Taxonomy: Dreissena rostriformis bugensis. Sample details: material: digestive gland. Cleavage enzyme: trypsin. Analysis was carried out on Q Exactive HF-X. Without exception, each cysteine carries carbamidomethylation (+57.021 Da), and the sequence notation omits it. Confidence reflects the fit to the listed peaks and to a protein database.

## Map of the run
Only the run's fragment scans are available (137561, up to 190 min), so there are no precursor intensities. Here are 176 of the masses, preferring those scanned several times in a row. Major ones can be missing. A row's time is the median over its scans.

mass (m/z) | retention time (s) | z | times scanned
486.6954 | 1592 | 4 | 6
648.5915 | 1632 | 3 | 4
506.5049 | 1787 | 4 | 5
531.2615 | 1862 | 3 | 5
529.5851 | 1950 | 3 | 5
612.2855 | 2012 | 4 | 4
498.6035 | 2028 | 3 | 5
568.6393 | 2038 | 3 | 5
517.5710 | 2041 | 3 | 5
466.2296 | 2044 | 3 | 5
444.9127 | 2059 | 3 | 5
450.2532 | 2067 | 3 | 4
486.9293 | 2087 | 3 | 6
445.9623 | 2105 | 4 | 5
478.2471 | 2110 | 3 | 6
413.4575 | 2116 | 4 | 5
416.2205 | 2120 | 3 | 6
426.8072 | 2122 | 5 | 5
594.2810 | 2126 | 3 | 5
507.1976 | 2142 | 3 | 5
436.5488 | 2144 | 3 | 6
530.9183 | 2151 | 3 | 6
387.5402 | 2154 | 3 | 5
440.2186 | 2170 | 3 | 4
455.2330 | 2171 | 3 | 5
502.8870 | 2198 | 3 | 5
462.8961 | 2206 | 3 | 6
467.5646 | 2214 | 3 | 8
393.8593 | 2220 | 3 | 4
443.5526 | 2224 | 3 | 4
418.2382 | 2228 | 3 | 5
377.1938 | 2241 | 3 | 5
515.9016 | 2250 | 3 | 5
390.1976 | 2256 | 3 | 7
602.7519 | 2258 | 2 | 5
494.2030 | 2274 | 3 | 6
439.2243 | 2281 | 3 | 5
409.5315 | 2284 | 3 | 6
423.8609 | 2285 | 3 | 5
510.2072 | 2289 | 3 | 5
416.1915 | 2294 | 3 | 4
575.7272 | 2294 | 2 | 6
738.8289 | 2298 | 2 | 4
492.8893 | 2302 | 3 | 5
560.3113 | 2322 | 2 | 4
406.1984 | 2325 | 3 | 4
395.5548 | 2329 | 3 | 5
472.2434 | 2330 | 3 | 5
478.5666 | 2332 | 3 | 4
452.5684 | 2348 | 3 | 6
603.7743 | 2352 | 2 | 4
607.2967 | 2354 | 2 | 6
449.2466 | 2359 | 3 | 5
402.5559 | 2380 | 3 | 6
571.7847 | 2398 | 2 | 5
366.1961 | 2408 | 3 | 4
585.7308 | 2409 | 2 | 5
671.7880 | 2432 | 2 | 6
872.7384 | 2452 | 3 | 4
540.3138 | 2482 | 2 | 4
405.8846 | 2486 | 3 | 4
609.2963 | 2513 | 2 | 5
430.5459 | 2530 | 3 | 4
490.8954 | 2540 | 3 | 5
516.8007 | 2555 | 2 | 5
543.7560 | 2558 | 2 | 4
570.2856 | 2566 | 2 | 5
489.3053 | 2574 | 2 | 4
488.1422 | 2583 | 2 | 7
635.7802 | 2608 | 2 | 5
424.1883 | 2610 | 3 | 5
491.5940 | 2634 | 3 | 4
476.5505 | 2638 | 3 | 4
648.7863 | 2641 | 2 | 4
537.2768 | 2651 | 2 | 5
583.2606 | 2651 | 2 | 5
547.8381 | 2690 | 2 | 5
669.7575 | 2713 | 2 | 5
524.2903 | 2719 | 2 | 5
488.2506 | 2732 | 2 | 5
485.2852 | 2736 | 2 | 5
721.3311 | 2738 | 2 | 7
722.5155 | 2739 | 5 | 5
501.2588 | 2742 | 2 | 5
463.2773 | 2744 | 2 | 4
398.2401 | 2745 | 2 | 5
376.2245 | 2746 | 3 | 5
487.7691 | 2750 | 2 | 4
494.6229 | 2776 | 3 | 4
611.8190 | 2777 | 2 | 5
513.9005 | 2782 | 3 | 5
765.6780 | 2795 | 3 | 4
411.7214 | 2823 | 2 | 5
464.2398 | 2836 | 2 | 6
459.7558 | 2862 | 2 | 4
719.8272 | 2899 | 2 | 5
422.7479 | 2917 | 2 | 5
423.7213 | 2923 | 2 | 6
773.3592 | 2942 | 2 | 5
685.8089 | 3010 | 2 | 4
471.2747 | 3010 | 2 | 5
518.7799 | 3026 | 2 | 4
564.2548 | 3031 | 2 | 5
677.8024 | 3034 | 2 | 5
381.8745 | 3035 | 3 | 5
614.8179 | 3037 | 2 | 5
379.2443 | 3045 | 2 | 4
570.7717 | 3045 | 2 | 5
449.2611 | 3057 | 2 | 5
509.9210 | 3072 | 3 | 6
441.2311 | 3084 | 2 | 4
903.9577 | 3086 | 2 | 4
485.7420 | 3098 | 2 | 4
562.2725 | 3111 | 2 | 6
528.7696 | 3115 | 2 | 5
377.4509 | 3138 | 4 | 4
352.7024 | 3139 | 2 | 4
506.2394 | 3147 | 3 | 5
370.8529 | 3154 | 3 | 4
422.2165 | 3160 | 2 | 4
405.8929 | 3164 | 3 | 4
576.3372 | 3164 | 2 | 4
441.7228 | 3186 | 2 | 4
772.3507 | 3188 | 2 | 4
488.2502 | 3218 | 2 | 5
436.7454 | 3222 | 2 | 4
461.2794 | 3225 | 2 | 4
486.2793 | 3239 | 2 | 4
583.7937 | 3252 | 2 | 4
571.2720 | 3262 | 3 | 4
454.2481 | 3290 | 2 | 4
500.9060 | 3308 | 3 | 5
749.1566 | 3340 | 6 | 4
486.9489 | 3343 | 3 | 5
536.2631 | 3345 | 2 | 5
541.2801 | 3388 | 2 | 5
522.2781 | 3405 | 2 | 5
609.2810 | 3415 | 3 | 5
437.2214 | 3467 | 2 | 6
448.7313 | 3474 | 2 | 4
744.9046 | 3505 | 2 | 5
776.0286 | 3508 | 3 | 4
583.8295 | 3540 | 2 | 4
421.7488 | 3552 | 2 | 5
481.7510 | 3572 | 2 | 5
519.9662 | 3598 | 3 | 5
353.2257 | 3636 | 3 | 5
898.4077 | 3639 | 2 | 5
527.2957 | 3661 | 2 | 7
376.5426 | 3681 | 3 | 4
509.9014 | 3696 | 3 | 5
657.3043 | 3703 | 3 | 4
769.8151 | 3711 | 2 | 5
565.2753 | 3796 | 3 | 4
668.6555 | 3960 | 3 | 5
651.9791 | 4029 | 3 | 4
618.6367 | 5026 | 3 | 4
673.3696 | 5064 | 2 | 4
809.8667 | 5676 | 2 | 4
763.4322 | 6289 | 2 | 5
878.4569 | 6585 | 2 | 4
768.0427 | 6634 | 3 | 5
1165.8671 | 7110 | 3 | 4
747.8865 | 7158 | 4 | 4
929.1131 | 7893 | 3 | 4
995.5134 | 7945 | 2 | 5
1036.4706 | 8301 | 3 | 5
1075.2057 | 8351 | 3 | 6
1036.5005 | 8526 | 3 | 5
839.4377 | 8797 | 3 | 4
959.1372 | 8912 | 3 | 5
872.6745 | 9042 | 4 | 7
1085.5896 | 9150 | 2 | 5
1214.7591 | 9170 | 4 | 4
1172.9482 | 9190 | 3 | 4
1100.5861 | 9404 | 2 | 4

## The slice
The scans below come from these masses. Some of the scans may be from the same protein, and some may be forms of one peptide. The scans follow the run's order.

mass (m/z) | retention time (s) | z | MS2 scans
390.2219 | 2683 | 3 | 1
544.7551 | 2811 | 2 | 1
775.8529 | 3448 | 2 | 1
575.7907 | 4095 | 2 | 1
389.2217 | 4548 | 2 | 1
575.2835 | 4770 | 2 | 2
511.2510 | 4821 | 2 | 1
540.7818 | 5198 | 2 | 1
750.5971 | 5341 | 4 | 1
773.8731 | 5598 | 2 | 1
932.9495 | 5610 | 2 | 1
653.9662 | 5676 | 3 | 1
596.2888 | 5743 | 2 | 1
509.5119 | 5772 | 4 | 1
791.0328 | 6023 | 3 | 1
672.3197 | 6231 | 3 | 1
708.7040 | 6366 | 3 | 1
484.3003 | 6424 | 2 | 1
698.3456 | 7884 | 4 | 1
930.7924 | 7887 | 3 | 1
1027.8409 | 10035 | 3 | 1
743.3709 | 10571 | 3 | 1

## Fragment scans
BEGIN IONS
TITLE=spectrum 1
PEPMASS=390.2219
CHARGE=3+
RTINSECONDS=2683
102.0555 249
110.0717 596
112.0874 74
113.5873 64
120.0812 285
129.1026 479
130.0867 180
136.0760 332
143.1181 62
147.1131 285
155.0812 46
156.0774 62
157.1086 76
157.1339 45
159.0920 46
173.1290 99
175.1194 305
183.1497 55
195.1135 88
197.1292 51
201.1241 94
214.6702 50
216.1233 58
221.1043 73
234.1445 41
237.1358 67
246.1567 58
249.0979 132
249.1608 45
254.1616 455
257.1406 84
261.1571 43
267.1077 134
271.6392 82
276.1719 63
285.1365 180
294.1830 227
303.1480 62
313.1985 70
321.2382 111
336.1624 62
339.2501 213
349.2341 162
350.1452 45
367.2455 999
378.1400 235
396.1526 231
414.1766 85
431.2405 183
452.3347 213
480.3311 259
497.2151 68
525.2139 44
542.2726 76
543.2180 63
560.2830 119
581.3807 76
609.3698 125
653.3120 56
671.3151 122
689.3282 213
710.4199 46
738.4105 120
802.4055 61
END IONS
Peptide: RPLLEEHFK (very high)
From: Glutathione S-transferase (DPMN_004073, A0A9D4MPN1, Dreissena polymorpha)
Assigned peaks:
- Imm-E, 102.0555
- Imm-H, 110.0717
- Imm-R-NH3, 112.0874
- Imm-F, 120.0812
- y1-H2O+, 129.1026
- y1-NH3+, 130.0867
- y1+, 147.1131
- b3-H2O++, 175.1194
- y3++, 216.1233
- b2-NH3+, 237.1358
- internal EH-H2O, 249.0979
- b2+, 254.1616
- internal HF-CO, 257.1406
- internal EH, 267.1077
- y4-H2O++, 271.6392
- y2-H2O+, 276.1719
- internal HF, 285.1365
- y2+, 294.1830
- y5-H2O++, 336.1624
- a3+, 339.2501
- b3-H2O+, 349.2341
- b3+, 367.2455
- internal EEH-H2O, 378.1400
- internal EEH, 396.1526
- internal EHF, 414.1766
- y3+, 431.2405
- a4+, 452.3347
- b4+, 480.3311
- y4-H2O+, 542.2726
- internal EEHF, 543.2180
- y4+, 560.2830
- a5+, 581.3807
- b5+, 609.3698
- y5-H2O+, 671.3151
- y5+, 689.3282
- a6+, 710.4199
- b6+, 738.4105
- y6+, 802.4055

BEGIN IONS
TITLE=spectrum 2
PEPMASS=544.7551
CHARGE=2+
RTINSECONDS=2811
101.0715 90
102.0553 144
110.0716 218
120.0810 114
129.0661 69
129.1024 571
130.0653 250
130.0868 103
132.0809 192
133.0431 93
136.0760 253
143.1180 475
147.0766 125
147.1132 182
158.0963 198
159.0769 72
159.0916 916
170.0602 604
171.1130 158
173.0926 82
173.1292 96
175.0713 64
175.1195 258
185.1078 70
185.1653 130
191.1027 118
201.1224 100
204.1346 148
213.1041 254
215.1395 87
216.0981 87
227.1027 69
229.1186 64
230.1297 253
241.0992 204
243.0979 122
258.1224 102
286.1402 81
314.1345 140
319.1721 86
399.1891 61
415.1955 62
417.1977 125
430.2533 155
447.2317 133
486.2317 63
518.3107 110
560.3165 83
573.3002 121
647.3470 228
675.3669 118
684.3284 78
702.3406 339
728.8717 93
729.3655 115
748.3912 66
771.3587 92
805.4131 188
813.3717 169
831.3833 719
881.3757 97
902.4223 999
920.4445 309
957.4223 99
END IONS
Peptide: WAEERPETA (very high)
From: Glutathione S-transferase (DPMN_004073, A0A9D4MPN1, Dreissena polymorpha)
Assigned peaks:
- Imm-E, 102.0553
- Imm-W, 159.0916
- y2-H2O+, 173.0926
- y2+, 191.1027
- a2+, 230.1297
- b2+, 258.1224
- y4-H2O+, 399.1891
- internal EER, 415.1955
- y4+, 417.1977
- internal AEER, 486.2317
- y5+, 573.3002
- y6-H2O+, 684.3284
- y6+, 702.3406
- y7-H2O+, 813.3717
- y7+, 831.3833
- b7-NH3+, 881.3757
- y8+, 902.4223

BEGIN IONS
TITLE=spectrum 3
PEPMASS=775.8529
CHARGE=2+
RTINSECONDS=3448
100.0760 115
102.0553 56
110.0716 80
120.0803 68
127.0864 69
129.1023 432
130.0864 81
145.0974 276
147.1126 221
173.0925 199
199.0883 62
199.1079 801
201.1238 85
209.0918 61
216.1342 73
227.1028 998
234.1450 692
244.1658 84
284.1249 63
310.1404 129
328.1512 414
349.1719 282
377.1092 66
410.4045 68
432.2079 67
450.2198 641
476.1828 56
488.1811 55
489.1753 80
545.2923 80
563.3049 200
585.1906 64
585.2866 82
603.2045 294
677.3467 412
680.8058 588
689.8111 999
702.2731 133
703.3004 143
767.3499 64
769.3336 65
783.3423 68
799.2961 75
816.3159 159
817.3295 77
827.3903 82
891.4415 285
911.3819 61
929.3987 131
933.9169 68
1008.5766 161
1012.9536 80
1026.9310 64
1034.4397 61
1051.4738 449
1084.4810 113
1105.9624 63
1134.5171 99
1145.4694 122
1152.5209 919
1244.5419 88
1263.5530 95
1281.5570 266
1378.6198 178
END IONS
Peptide: not identified

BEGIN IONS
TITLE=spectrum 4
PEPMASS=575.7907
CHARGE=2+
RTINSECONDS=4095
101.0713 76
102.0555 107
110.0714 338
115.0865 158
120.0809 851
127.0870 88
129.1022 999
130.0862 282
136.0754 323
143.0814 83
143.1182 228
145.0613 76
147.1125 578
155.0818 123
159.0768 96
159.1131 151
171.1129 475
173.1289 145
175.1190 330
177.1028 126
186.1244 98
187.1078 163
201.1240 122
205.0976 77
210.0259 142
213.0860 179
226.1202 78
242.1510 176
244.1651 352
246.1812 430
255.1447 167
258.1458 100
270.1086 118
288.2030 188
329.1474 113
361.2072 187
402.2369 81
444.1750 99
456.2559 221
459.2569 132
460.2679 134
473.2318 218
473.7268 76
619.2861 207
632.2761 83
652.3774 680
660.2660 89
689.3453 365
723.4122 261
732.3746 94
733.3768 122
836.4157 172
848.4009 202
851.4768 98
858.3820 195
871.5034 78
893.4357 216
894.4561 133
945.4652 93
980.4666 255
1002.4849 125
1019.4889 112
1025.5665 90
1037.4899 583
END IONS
Peptide: IGSGFDNVDVK (very high)
From: C-terminal-binding protein (DPMN_165708, A0A9D4IWW2, Dreissena polymorpha)
Assigned peaks:
- Imm-F, 120.0809
- y1-H2O+, 129.1022
- y1-NH3+, 130.0862
- a2+, 143.1182
- y1+, 147.1125
- b2+, 171.1129
- y2+, 246.1812
- b3+, 258.1458
- internal DNV, 329.1474
- y3+, 361.2072
- internal DNVD, 444.1750
- y6+, 689.3453
- y7+, 836.4157
- y8+, 893.4357
- y9+, 980.4666
- y10+, 1037.4899

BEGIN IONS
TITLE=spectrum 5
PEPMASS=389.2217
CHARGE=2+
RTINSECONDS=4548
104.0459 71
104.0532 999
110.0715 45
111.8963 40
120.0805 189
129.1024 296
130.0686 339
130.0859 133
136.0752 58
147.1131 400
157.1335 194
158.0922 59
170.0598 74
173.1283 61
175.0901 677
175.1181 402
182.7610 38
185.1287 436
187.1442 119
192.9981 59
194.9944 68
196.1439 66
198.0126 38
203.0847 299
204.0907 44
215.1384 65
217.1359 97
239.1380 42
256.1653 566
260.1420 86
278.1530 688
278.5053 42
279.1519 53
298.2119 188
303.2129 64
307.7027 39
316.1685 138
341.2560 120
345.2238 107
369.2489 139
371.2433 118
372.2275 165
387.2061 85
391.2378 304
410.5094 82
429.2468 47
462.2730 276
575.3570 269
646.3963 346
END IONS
Peptide: MALAIMK (very high)
From: V-type proton ATPase subunit D (DPMN_094785, A0A9D4L813, Dreissena polymorpha)
Assigned peaks:
- Imm-M, 104.0532
- y1-H2O+, 129.1024
- y1-NH3+, 130.0859
- y1+, 147.1131
- internal AL-CO, 157.1335
- a2+, 175.0901
- internal AL, 185.1287
- b2+, 203.0847
- b2+ isotope, 204.0907
- internal ALA, 256.1653
- y2-H2O+, 260.1420
- y2+, 278.1530
- internal LAI, 298.2119
- b3+, 316.1685
- internal ALAI, 369.2489
- b4+, 387.2061
- y3+, 391.2378
- y4+, 462.2730
- y5+, 575.3570
- y6+, 646.3963

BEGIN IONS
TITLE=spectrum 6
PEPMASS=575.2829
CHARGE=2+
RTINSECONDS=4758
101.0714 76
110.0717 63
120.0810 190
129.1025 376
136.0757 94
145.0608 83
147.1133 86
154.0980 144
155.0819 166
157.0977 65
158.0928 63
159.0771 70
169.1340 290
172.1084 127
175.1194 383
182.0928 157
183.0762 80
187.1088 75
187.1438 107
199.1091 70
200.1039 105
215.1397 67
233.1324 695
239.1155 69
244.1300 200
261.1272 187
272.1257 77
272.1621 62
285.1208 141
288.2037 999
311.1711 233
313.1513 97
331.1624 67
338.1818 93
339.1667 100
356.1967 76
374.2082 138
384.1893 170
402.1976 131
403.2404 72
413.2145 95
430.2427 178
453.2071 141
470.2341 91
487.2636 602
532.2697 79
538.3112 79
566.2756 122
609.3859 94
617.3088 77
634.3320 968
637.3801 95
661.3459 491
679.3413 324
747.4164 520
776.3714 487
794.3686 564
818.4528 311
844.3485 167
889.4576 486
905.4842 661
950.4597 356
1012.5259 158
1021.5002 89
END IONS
Peptide: QAGVDFEDIR (very high)
From: Glutathione S-transferase (DPMN_004073, A0A9D4MPN1, Dreissena polymorpha)
Assigned peaks:
- a1+, 101.0714
- Imm-F, 120.0810
- y1-NH3+, 158.0928
- a2+, 172.1084
- y1+, 175.1194
- b2-H2O+, 182.0928
- b2-NH3+, 183.0762
- b2+, 200.1039
- b3-H2O+, 239.1155
- internal GVD, 272.1257
- y2+, 288.2037
- b4-H2O+, 338.1818
- b4-NH3+, 339.1667
- b4+, 356.1967
- b5-H2O+, 453.2071
- y4+, 532.2697
- precursor-H2O++, 566.2756
- y5+, 679.3413
- y6+, 794.3686
- b8-H2O+, 844.3485
- y8+, 950.4597
- y9+, 1021.5002

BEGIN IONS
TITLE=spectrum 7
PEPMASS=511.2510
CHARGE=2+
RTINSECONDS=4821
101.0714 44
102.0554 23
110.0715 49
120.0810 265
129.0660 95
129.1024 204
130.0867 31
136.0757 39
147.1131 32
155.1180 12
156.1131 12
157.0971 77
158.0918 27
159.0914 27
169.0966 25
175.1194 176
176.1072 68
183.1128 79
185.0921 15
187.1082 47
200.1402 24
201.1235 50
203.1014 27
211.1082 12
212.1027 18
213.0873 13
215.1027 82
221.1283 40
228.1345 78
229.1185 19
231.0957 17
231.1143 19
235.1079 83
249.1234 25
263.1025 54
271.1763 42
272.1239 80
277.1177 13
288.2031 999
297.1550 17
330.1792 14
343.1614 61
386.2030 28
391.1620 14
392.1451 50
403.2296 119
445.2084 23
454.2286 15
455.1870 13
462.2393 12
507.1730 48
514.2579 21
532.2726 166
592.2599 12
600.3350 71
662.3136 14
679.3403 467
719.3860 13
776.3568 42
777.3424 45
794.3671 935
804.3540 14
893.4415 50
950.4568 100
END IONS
Relative to scan 6, this peptide measures about 128.06 Da lighter. Recurring here: that scan's y1+, y2+, y4+, y5+, y6+ and y8+. Moved by the same mass: that scan's b4+ to 228.1345 (b3+ here), y9+ to 893.4415 (y7+ here).
Peptide: AGVDFEDIR (very high)
From: Glutathione S-transferase (DPMN_004073, A0A9D4MPN1, Dreissena polymorpha)
Assigned peaks:
- a2+, 101.0714
- Imm-E, 102.0554
- Imm-F, 120.0810
- b2+, 129.0660
- internal GV-CO, 129.1024
- internal GV, 157.0971
- y1-NH3+, 158.0918
- y1+, 175.1194
- internal VD-CO, 187.1082
- a3+, 200.1402
- internal DI-CO, 201.1235
- internal VD, 215.1027
- b3+, 228.1345
- internal DI, 229.1185
- internal DF-CO, 235.1079
- internal FE-CO, 249.1234
- internal DF, 263.1025
- y2-NH3+, 271.1763
- internal GVD, 272.1239
- internal FE, 277.1177
- y2+, 288.2031
- b4+, 343.1614
- y3-NH3+, 386.2030
- internal DFE, 392.1451
- y3+, 403.2296
- internal DFED, 507.1730
- y4-H2O+, 514.2579
- y4+, 532.2726
- y5-NH3+, 662.3136
- y5+, 679.3403
- y6-H2O+, 776.3568
- y6-NH3+, 777.3424
- y6+, 794.3671
- y7+, 893.4415
- y8+, 950.4568

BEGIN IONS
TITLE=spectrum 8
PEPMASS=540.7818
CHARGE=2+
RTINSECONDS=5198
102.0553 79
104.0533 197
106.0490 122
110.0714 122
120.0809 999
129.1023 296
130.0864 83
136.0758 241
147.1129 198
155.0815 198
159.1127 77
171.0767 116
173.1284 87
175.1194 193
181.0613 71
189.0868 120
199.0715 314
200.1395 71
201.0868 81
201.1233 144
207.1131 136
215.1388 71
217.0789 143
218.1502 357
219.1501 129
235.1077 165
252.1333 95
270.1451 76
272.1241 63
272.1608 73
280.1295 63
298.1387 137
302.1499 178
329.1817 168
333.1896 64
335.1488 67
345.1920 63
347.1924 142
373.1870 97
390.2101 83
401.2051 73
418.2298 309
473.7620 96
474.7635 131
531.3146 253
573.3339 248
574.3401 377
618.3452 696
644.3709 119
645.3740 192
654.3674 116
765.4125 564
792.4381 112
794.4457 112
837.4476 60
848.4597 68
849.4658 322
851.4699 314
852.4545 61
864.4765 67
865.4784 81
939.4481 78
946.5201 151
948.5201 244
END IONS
Peptide: ESVFSLAEAK (very high)
From: V-type proton ATPase subunit D (DPMN_094785, A0A9D4L813, Dreissena polymorpha)
Assigned peaks:
- a1+, 102.0553
- Imm-F, 120.0809
- y1-H2O+, 129.1023
- y1-NH3+, 130.0864
- y1+, 147.1129
- a2+, 189.0868
- b2-H2O+, 199.0715
- y2-H2O+, 200.1395
- internal AE, 201.0868
- y2-NH3+, 201.1233
- internal FS-CO, 207.1131
- b2+, 217.0789
- y2+, 218.1502
- internal FS, 235.1077
- internal AEA, 272.1241
- internal SLA, 272.1608
- b3-H2O+, 298.1387
- y3-H2O+, 329.1817
- y3+, 347.1924
- y4-NH3+, 401.2051
- y4+, 418.2298
- y5+, 531.3146
- y6+, 618.3452
- y7+, 765.4125
- y8+, 864.4765

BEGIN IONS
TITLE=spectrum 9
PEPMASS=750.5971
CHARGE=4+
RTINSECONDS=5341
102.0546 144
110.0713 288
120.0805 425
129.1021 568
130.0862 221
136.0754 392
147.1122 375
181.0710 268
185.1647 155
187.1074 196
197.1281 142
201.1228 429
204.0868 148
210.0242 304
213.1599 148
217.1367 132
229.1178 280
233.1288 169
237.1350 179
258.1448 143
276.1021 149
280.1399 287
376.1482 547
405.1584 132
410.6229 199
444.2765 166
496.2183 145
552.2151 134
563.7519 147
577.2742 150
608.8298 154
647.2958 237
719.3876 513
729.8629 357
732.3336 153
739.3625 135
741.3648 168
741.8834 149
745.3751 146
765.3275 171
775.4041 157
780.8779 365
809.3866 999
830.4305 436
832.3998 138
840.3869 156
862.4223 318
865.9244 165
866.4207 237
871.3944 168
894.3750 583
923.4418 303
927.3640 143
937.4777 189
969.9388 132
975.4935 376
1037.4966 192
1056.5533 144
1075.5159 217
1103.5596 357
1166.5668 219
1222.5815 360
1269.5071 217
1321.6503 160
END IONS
Peptide: LDNPHGMEPYDLGGGDDLGALSKDQQEK (very high)
From: RIIa domain-containing protein 1 (DPMN_106404, A0A9D4K4X6, Dreissena polymorpha)
Assigned peaks:
- Imm-E, 102.0546
- Imm-H, 110.0713
- y1-H2O+, 129.1021
- y1-NH3+, 130.0862
- Imm-Y, 136.0754
- y1+, 147.1122
- a2+, 201.1228
- b2+, 229.1178
- y2-H2O+, 258.1448
- internal PYD, 376.1482
- b9++, 496.2183
- b5+, 577.2742
- y11++, 608.8298
- y5+, 647.2958
- b7+, 765.3275
- y6+, 775.4041
- y15++, 780.8779
- y16++, 809.3866
- y7+, 862.4223
- y17++, 865.9244
- y17++ isotope, 866.4207
- b8+, 894.3750
- y18++, 923.4418
- y8+, 975.4935
- y10+, 1103.5596
- b11+, 1269.5071

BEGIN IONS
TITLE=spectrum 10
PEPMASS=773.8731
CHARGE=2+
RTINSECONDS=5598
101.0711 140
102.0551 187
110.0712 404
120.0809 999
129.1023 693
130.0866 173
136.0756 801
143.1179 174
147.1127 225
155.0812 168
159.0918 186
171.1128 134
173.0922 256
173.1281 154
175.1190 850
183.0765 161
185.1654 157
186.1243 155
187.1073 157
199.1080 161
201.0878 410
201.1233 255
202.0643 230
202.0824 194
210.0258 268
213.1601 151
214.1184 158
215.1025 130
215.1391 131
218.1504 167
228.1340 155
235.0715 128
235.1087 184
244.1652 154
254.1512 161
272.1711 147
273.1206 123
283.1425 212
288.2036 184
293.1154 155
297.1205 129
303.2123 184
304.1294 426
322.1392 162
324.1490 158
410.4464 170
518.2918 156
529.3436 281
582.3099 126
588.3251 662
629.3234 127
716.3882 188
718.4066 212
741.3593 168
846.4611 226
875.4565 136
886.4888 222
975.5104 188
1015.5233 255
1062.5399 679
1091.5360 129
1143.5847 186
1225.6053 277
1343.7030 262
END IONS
Peptide: SSFYSEQSLTELR (very high)
From: C-terminal-binding protein (DPMN_165708, A0A9D4IWW2, Dreissena polymorpha)
Assigned peaks:
- Imm-Q, 101.0711
- Imm-E, 102.0551
- Imm-F, 120.0809
- Imm-Y, 136.0756
- y1+, 175.1190
- y2+, 288.2036
- b3-H2O+, 304.1294
- b3+, 322.1392
- y4+, 518.2918
- y6+, 718.4066
- y7+, 846.4611
- y8+, 975.5104
- y9+, 1062.5399
- y10+, 1225.6053

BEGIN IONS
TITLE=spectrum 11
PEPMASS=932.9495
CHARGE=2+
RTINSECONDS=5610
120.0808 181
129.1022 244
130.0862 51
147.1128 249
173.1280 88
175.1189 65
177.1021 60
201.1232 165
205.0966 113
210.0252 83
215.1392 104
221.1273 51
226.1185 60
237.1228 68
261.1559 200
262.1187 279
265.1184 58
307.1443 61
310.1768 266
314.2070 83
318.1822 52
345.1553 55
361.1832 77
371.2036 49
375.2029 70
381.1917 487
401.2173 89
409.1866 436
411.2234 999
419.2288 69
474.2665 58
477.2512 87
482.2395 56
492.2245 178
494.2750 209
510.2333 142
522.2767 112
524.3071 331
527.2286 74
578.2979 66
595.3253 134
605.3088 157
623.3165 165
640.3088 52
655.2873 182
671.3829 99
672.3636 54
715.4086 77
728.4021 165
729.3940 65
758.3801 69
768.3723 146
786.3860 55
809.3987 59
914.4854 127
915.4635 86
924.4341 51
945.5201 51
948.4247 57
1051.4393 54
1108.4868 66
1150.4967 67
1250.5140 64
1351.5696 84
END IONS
Peptide: FTTGDFNHMVLQNVNK (high)
From: V-type proton ATPase subunit D (DPMN_094785, A0A9D4L813, Dreissena polymorpha)
Assigned peaks:
- Imm-F, 120.0808
- y1-H2O+, 129.1022
- y1-NH3+, 130.0862
- y1+, 147.1128
- a2+, 221.1273
- y2+, 261.1559
- y4+, 474.2665
- y6+, 715.4086
- y13++, 758.3801
- precursor-NH3++, 924.4341
- y8+, 945.5201
- b9+, 1051.4393
- b10+, 1150.4967

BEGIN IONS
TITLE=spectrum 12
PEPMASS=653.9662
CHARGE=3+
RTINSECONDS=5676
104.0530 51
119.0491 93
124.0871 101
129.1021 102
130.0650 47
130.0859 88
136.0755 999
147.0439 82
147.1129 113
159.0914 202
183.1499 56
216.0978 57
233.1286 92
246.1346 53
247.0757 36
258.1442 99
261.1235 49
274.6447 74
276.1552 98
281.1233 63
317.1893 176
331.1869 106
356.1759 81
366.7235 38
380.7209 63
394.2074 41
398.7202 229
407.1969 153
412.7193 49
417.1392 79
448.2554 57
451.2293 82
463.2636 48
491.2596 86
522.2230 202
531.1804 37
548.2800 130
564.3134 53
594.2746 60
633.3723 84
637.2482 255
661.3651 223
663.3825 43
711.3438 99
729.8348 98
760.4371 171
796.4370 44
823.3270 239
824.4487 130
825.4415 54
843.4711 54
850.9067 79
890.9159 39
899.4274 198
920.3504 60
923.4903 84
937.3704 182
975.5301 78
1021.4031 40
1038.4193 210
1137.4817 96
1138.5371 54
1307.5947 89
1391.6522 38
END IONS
Peptide: no peptide assigned

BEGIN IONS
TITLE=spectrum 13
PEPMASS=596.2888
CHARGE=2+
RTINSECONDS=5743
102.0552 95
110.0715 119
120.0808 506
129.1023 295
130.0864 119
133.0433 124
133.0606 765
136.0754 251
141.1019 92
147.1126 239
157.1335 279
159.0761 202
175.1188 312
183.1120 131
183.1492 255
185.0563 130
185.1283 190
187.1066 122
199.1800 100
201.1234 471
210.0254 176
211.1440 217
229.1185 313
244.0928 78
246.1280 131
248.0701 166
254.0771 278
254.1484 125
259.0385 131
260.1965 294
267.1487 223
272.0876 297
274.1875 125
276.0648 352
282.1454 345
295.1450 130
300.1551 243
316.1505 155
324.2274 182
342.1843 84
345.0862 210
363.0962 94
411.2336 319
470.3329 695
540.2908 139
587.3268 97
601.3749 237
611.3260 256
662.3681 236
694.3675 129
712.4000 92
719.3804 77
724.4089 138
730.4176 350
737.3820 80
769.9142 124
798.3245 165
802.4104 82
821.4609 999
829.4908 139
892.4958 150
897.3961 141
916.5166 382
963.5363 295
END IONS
Peptide: DCSVEMPILK (very high)
From: C-terminal-binding protein (DPMN_165708, A0A9D4IWW2, Dreissena polymorpha)
Assigned peaks:
- Imm-E, 102.0552
- y1-H2O+, 129.1023
- y1-NH3+, 130.0864
- Imm-C(cam), 133.0433
- y1+, 147.1126
- a2+, 248.0701
- y2+, 260.1965
- b2+, 276.0648
- internal SVE, 316.1505
- internal PIL, 324.2274
- internal MPI, 342.1843
- b3-H2O+, 345.0862
- b3+, 363.0962
- y4+, 470.3329
- y5+, 601.3749
- y6-H2O+, 712.4000
- y6+, 730.4176
- y7+, 829.4908
- y8+, 916.5166

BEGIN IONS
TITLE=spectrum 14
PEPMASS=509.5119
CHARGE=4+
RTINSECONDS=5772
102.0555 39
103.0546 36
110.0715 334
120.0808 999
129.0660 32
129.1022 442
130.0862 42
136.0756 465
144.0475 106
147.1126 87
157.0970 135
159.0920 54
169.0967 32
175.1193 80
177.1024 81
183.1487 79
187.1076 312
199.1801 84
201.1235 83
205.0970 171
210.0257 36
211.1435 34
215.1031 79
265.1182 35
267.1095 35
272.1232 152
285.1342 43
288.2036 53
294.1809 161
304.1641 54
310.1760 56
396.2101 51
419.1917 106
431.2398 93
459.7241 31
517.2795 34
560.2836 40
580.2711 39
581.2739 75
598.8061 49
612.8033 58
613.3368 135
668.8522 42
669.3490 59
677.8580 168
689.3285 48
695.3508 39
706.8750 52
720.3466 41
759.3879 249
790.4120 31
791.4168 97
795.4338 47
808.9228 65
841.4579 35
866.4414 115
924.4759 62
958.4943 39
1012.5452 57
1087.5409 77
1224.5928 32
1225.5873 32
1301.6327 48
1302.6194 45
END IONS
Compared with scan 1, the neutral mass is about 866.37 Da heavier. Recurring here: that scan's y1+, y2+, y3+, y4+ and y5+.
Peptide: FGVDVYEGRPLLEEHFK (very high)
From: Glutathione S-transferase (DPMN_004073, A0A9D4MPN1, Dreissena polymorpha)
Assigned peaks:
- Imm-E, 102.0555
- Imm-H, 110.0715
- Imm-F, 120.0808
- y1-H2O+, 129.1022
- y1-NH3+, 130.0862
- Imm-Y, 136.0756
- y1+, 147.1126
- internal GV, 157.0970
- a2+, 177.1024
- internal PL-CO, 183.1487
- internal VD-CO, 187.1076
- b2+, 205.0970
- internal PL, 211.1435
- internal VD, 215.1031
- internal EH, 267.1095
- internal GVD, 272.1232
- internal HF, 285.1342
- y2+, 294.1809
- b3+, 304.1641
- b4+, 419.1917
- y3+, 431.2398
- y4+, 560.2836
- y10++, 613.3368
- y11-H2O++, 668.8522
- y11-NH3++, 669.3490
- y11++, 677.8580
- y5+, 689.3285
- y12++, 759.3879
- y13++, 808.9228
- y14++, 866.4414
- y8+, 1012.5452

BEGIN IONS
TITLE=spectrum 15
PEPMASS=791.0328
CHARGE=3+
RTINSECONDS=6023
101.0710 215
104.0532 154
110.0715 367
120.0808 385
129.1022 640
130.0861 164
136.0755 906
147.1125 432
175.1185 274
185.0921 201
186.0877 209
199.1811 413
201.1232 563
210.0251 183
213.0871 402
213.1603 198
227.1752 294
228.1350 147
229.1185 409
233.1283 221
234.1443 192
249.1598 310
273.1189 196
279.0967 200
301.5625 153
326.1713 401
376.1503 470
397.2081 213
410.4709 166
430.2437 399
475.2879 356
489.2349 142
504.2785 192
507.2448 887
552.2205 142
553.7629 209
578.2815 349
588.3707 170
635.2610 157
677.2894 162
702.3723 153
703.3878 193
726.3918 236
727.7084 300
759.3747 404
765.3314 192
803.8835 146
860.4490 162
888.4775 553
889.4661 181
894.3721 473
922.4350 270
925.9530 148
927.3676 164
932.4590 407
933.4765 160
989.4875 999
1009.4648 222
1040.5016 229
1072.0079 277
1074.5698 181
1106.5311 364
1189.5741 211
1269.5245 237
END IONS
Against scan 9, this peptide measures about 628.28 Da lighter. Recurring here: scan 9's b2+, b7+, b8+, b11+ and y1+. Moved by the same mass: scan 9's y7+ to 234.1443 (y2+ here), y10+ to 475.2879 (y5+ here).
Peptide: LDNPHGMEPYDLGGGDDLGALSK (very high)
From: RIIa domain-containing protein 1 (DPMN_106404, A0A9D4K4X6, Dreissena polymorpha)
Assigned peaks:
- Imm-M, 104.0532
- Imm-H, 110.0715
- y1-H2O+, 129.1022
- y1-NH3+, 130.0861
- Imm-Y, 136.0755
- y1+, 147.1125
- a2+, 201.1232
- internal LGG, 228.1350
- b2+, 229.1185
- y2+, 234.1443
- internal PYD, 376.1503
- y5+, 475.2879
- internal PYDL, 489.2349
- internal PHGME, 552.2205
- y6+, 588.3707
- b11++, 635.2610
- y7+, 703.3878
- b7+, 765.3314
- y16++, 803.8835
- b8+, 894.3721
- y10+, 932.4590
- y11+, 989.4875
- y21++, 1072.0079
- b11+, 1269.5245

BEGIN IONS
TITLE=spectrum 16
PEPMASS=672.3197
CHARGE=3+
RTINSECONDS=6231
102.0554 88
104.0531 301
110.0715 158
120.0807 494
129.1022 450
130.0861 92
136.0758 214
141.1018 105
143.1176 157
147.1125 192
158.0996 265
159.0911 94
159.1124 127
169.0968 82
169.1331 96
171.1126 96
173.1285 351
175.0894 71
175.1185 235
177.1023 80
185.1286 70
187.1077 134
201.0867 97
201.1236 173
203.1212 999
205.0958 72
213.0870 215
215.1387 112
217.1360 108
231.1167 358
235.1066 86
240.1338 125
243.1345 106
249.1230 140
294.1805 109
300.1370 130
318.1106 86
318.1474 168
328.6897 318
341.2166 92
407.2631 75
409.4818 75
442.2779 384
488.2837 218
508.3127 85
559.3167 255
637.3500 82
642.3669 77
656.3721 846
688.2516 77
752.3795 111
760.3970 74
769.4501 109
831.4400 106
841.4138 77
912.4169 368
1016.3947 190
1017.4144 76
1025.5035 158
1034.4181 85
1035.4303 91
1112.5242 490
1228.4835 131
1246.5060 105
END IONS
Peptide: EFAADHFTDPDLPAAIER (high)
From: RIIa domain-containing protein 1 (DPMN_106404, A0A9D4K4X6, Dreissena polymorpha)
Assigned peaks:
- a1+, 102.0554
- Imm-H, 110.0715
- Imm-F, 120.0807
- y1+, 175.1185
- internal PAA, 240.1338
- a2+, 249.1230
- y6++, 328.6897
- y4+, 488.2837
- y5+, 559.3167
- y6+, 656.3721
- y7+, 769.4501
- b9-H2O+, 1016.3947
- b9+, 1034.4181
- b9+ isotope, 1035.4303
- b11-H2O+, 1228.4835
- b11+, 1246.5060

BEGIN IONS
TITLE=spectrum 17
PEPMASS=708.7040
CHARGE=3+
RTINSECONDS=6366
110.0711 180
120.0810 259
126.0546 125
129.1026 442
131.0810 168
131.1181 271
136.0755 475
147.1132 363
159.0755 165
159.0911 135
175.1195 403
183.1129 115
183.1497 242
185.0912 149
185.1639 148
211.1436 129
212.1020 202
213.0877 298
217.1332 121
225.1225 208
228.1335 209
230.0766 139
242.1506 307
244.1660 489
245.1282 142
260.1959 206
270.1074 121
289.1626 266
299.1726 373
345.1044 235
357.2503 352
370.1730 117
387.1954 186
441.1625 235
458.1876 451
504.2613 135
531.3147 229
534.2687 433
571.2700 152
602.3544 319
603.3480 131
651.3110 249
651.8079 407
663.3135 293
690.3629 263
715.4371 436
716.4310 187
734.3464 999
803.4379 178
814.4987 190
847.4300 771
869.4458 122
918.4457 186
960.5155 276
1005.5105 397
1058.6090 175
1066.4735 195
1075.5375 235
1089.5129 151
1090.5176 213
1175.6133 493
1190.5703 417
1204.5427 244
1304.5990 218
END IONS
Peptide: ASALDVHENEPFVLASSPLK (high)
From: C-terminal-binding protein (DPMN_165708, A0A9D4IWW2, Dreissena polymorpha)
Assigned peaks:
- Imm-H, 110.0711
- Imm-F, 120.0810
- y1-H2O+, 129.1026
- a2+, 131.0810
- y1+, 147.1132
- b2+, 159.0755
- b3-H2O+, 212.1020
- y2+, 260.1959
- y3+, 357.2503
- y5+, 531.3147
- y6+, 602.3544
- y7+, 715.4371
- y8+, 814.4987
- y10+, 1058.6090
- b10+, 1066.4735

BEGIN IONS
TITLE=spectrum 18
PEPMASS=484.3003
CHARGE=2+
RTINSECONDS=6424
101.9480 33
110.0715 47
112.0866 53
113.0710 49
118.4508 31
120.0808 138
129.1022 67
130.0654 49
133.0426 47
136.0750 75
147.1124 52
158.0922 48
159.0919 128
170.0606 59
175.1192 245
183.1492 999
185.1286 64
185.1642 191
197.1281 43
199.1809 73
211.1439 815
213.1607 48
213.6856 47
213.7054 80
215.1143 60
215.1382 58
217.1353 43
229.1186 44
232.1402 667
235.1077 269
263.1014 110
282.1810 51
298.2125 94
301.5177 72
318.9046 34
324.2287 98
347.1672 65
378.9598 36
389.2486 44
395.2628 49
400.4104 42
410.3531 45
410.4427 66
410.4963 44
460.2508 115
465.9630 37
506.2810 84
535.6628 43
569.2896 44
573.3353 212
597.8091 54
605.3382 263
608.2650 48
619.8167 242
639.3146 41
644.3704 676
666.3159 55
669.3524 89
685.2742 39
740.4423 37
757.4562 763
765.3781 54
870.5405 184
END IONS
Peptide: PLIALLDGR (very high)
From: C-terminal-binding protein (DPMN_165708, A0A9D4IWW2, Dreissena polymorpha)
Assigned peaks:
- Imm-R-NH3, 112.0866
- y1-NH3+, 158.0922
- y1+, 175.1192
- a2+, 183.1492
- internal IA, 185.1286
- b2+, 211.1439
- y2-NH3+, 215.1143
- internal LD, 229.1186
- y2+, 232.1402
- internal LIA, 298.2125
- b3+, 324.2287
- y3+, 347.1672
- b4+, 395.2628
- y4+, 460.2508
- y5+, 573.3353
- y6+, 644.3704
- y7+, 757.4562
- y8+, 870.5405

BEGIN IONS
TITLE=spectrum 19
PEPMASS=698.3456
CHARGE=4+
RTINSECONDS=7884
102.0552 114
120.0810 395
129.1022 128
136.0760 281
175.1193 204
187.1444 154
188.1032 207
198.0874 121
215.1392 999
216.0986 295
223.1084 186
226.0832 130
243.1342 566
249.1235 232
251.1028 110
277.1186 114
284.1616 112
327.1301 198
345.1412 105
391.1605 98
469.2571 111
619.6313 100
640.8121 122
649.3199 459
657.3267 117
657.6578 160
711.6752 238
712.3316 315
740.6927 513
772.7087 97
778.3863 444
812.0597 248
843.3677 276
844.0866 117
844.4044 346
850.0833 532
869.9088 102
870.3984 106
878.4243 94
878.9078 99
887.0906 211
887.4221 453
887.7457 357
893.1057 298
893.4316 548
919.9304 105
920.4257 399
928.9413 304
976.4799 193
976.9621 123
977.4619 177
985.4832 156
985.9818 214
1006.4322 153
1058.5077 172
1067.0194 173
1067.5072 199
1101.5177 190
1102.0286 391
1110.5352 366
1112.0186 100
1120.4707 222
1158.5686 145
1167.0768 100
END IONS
Peptide: IENTLSYITTELDEREREEFFR (very high)
From: V-type proton ATPase subunit D (DPMN_094785, A0A9D4L813, Dreissena polymorpha)
Assigned peaks:
- Imm-E, 102.0552
- Imm-F, 120.0810
- Imm-Y, 136.0760
- y1+, 175.1193
- internal NT-CO, 188.1032
- internal NT-H2O, 198.0874
- a2+, 215.1392
- internal NT, 216.0986
- internal SY-CO, 223.1084
- b2+, 243.1342
- internal EF-CO, 249.1235
- internal SY, 251.1028
- internal EF, 277.1186
- internal ENT-H2O, 327.1301
- internal ENT, 345.1412
- y3+, 469.2571
- y14+++, 619.6313
- y9-NH3++, 640.8121
- y9++, 649.3199
- y15+++, 657.3267
- y15+++ isotope, 657.6578
- y16+++, 711.6752
- y17+++, 740.6927
- y18+++, 778.3863
- y20+++, 850.0833
- y13-NH3++, 869.9088
- y13++, 878.4243
- y21+++, 893.1057
- y14-H2O++, 919.9304
- y14-NH3++, 920.4257
- y14++, 928.9413
- y15-H2O++, 976.4799
- y15++, 985.4832
- y15++ isotope, 985.9818
- y16-NH3++, 1058.5077
- y16++, 1067.0194
- y17-NH3++, 1102.0286
- y17++, 1110.5352
- y18-NH3++, 1158.5686
- y18++, 1167.0768

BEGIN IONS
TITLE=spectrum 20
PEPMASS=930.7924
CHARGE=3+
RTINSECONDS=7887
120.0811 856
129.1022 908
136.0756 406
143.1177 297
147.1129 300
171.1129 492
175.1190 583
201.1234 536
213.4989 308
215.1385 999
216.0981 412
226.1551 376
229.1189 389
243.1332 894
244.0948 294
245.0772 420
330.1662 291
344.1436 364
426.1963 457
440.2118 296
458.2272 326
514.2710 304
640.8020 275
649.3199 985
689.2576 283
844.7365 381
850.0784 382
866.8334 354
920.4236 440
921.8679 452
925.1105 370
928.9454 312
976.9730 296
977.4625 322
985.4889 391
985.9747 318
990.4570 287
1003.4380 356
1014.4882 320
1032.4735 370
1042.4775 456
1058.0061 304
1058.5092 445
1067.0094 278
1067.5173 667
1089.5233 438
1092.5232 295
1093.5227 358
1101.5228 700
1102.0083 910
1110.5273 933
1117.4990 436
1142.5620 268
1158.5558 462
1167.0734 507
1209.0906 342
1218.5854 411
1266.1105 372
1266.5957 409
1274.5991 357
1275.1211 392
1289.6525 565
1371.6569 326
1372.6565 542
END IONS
The same neutral mass as scan 19, at another charge and at about the same time. The peaks in common include scan 19's y1+, y9++, y14++, y15++, y16++, y17++, y18++ and y20+++.
Peptide: IENTLSYITTELDEREREEFFR (high)
From: V-type proton ATPase subunit D (DPMN_094785, A0A9D4L813, Dreissena polymorpha)
Assigned peaks:
- Imm-F, 120.0811
- Imm-Y, 136.0756
- y1+, 175.1190
- internal LS, 201.1234
- a2+, 215.1385
- internal NT, 216.0981
- internal LD, 229.1189
- b2+, 243.1332
- internal EN, 244.0948
- internal DE, 245.0772
- b4-H2O+, 440.2118
- b4+, 458.2272
- y9-NH3++, 640.8020
- y9++, 649.3199
- y20+++, 850.0784
- y14-NH3++, 920.4236
- precursor-NH3+++, 925.1105
- y14++, 928.9454
- y15-NH3++, 976.9730
- y15++, 985.4889
- y16-H2O++, 1058.0061
- y16-NH3++, 1058.5092
- y16++, 1067.0094
- y16++ isotope, 1067.5173
- y17-H2O++, 1101.5228
- y17-NH3++, 1102.0083
- y17++, 1110.5273
- y18-NH3++, 1158.5558
- y18++, 1167.0734
- y19-NH3++, 1209.0906
- y20-NH3++, 1266.1105
- y20++, 1274.5991

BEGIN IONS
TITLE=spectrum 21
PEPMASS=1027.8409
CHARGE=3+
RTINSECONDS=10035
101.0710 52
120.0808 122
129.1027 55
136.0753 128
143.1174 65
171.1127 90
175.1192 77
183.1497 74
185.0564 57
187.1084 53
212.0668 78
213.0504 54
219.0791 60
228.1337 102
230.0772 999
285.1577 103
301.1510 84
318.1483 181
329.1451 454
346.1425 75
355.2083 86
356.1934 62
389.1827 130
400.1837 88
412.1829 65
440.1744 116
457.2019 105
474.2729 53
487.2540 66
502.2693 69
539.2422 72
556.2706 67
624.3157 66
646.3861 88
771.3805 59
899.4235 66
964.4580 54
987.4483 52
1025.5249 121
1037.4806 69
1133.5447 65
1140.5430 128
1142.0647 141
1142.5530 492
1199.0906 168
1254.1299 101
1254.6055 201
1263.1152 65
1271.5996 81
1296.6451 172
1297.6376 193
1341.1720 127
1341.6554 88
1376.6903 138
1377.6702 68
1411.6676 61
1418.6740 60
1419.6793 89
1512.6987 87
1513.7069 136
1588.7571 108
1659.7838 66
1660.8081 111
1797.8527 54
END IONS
Peptide: DNVAGVQ(deam)LPIFEHFTDGVDSYELTGLSR via the M+1 peak (low); or DNVAGVQLPIFEHFTDGVDSYELTGLSR via the M+2 peak (very low)
From: V-type proton ATPase subunit D (DPMN_094785, A0A9D4L813, Dreissena polymorpha)
Assigned peaks (top candidate):
- Imm-F, 120.0808
- Imm-Y, 136.0753
- internal VA-CO, 143.1174
- internal VA, 171.1127
- y1+, 175.1192
- b2-H2O+, 212.0668
- b2-NH3+, 213.0504
- internal VAG, 228.1337
- b2+, 230.0772
- internal NVA, 285.1577
- a3+, 301.1510
- b3+, 329.1451
- b4+, 400.1837
- b5-NH3+, 440.1744
- b5+, 457.2019
- internal PIFE, 487.2540
- b6-NH3+, 539.2422
- b6+, 556.2706
- internal PIFEH, 624.3157
- y6+, 646.3861
- internal PIFEHF, 771.3805
- y9+, 1025.5249
- y20-NH3++, 1133.5447
- y10+, 1140.5430
- y20++, 1142.0647
- y22-NH3++, 1254.6055
- y22++, 1263.1152
- y12+, 1296.6451
- y12+ isotope, 1297.6376
- y24++, 1341.1720
- y25++, 1376.6903
- y13+, 1411.6676
- y14+, 1512.6987
- y14+ isotope, 1513.7069
- y15+, 1659.7838

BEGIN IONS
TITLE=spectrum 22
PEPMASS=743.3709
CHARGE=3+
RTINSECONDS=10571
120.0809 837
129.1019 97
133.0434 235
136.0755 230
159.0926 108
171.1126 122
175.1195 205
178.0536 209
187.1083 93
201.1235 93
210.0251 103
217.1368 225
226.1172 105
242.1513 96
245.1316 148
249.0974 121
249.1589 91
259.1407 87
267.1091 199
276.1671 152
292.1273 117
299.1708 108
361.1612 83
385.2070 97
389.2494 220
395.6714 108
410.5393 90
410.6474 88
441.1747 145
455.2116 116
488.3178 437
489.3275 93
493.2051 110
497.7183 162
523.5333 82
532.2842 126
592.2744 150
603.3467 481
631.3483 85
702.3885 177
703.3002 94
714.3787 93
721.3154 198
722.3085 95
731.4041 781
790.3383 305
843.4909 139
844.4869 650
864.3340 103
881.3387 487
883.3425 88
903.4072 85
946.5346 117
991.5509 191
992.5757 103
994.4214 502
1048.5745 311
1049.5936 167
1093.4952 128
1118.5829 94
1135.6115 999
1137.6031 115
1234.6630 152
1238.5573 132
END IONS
Peptide: EHPEVECLVSGFLQDVLTR (very high)
From: RIIa domain-containing protein 1 (DPMN_106404, A0A9D4K4X6, Dreissena polymorpha)
Assigned peaks:
- Imm-F, 120.0809
- Imm-C(cam), 133.0434
- y1+, 175.1195
- internal VS, 187.1083
- internal LQ, 242.1513
- b2-H2O+, 249.0974
- y2-NH3+, 259.1407
- b2+, 267.1091
- y2+, 276.1671
- internal SGF, 292.1273
- b6++, 361.1612
- y3+, 389.2494
- b7++, 441.1747
- internal PEVE, 455.2116
- y4+, 488.3178
- b4+, 493.2051
- b8++, 497.7183
- b5+, 592.2744
- y5+, 603.3467
- b6-H2O+, 703.3002
- y6-NH3+, 714.3787
- b6+, 721.3154
- y6+, 731.4041
- y7+, 844.4869
- b7+, 881.3387
- y8+, 991.5509
- b8+, 994.4214
- y9+, 1048.5745
- b9+, 1093.4952
- y10-NH3+, 1118.5829
- y10+, 1135.6115
- y11+, 1234.6630

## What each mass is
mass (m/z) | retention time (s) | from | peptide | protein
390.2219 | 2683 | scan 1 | RPLLEEHFK | Glutathione S-transferase (A0A9D4MPN1)
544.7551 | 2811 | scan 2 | WAEERPETA | Glutathione S-transferase (A0A9D4MPN1)
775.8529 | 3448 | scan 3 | no label | -
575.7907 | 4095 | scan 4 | IGSGFDNVDVK | C-terminal-binding protein (A0A9D4IWW2)
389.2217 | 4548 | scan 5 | MALAIMK | V-type proton ATPase subunit D (A0A9D4L813)
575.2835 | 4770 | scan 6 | QAGVDFEDIR | Glutathione S-transferase (A0A9D4MPN1)
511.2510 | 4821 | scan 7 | AGVDFEDIR | Glutathione S-transferase (A0A9D4MPN1)
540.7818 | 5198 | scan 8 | ESVFSLAEAK | V-type proton ATPase subunit D (A0A9D4L813)
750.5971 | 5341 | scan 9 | LDNPHGMEPYDLGGGDDLGALSKDQQEK | RIIa domain-containing protein 1 (A0A9D4K4X6)
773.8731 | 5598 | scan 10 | SSFYSEQSLTELR | C-terminal-binding protein (A0A9D4IWW2)
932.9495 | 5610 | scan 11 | FTTGDFNHMVLQNVNK | V-type proton ATPase subunit D (A0A9D4L813)
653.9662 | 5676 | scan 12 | no label | -
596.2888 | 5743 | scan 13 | DCSVEMPILK | C-terminal-binding protein (A0A9D4IWW2)
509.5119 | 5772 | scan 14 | FGVDVYEGRPLLEEHFK | Glutathione S-transferase (A0A9D4MPN1)
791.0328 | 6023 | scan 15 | LDNPHGMEPYDLGGGDDLGALSK | RIIa domain-containing protein 1 (A0A9D4K4X6)
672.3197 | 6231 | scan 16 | EFAADHFTDPDLPAAIER | RIIa domain-containing protein 1 (A0A9D4K4X6)
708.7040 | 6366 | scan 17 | ASALDVHENEPFVLASSPLK | C-terminal-binding protein (A0A9D4IWW2)
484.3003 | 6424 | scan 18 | PLIALLDGR | C-terminal-binding protein (A0A9D4IWW2)
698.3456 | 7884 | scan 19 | IENTLSYITTELDEREREEFFR | V-type proton ATPase subunit D (A0A9D4L813)
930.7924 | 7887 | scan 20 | IENTLSYITTELDEREREEFFR | V-type proton ATPase subunit D (A0A9D4L813)
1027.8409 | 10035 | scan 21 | DNVAGVQ(deam)LPIFEHFTDGVDSYELTGLSR via the M+1 peak (uncertain) | V-type proton ATPase subunit D (A0A9D4L813)
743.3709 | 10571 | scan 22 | EHPEVECLVSGFLQDVLTR | RIIa domain-containing protein 1 (A0A9D4K4X6)

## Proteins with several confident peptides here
- Scans 1, 2, 6, 7 and 14: 5 peptides of Glutathione S-transferase (DPMN_004073, A0A9D4MPN1, Dreissena polymorpha). These scans cover residues 24-33, 174-190 and 201-209 of its 210 residues.
- Scans 4, 10, 13, 17 and 18: 5 peptides of C-terminal-binding protein (DPMN_165708, A0A9D4IWW2, Dreissena polymorpha). These scans cover residues 37-55, 107-117, 295-314 and 325-337 of its 443 residues.
- Scans 5, 8, 11, 19, 20 and 21: 5 peptides of V-type proton ATPase subunit D (DPMN_094785, A0A9D4L813, Dreissena polymorpha). These scans cover residues 14-20, 64-89, 99-126 and 180-201 of its 248 residues.
- Scans 9, 15, 16 and 22: 4 peptides of RIIa domain-containing protein 1 (DPMN_106404, A0A9D4K4X6, Dreissena polymorpha). These scans cover residues 13-40, 58-76 and 83-100 of its 118 residues.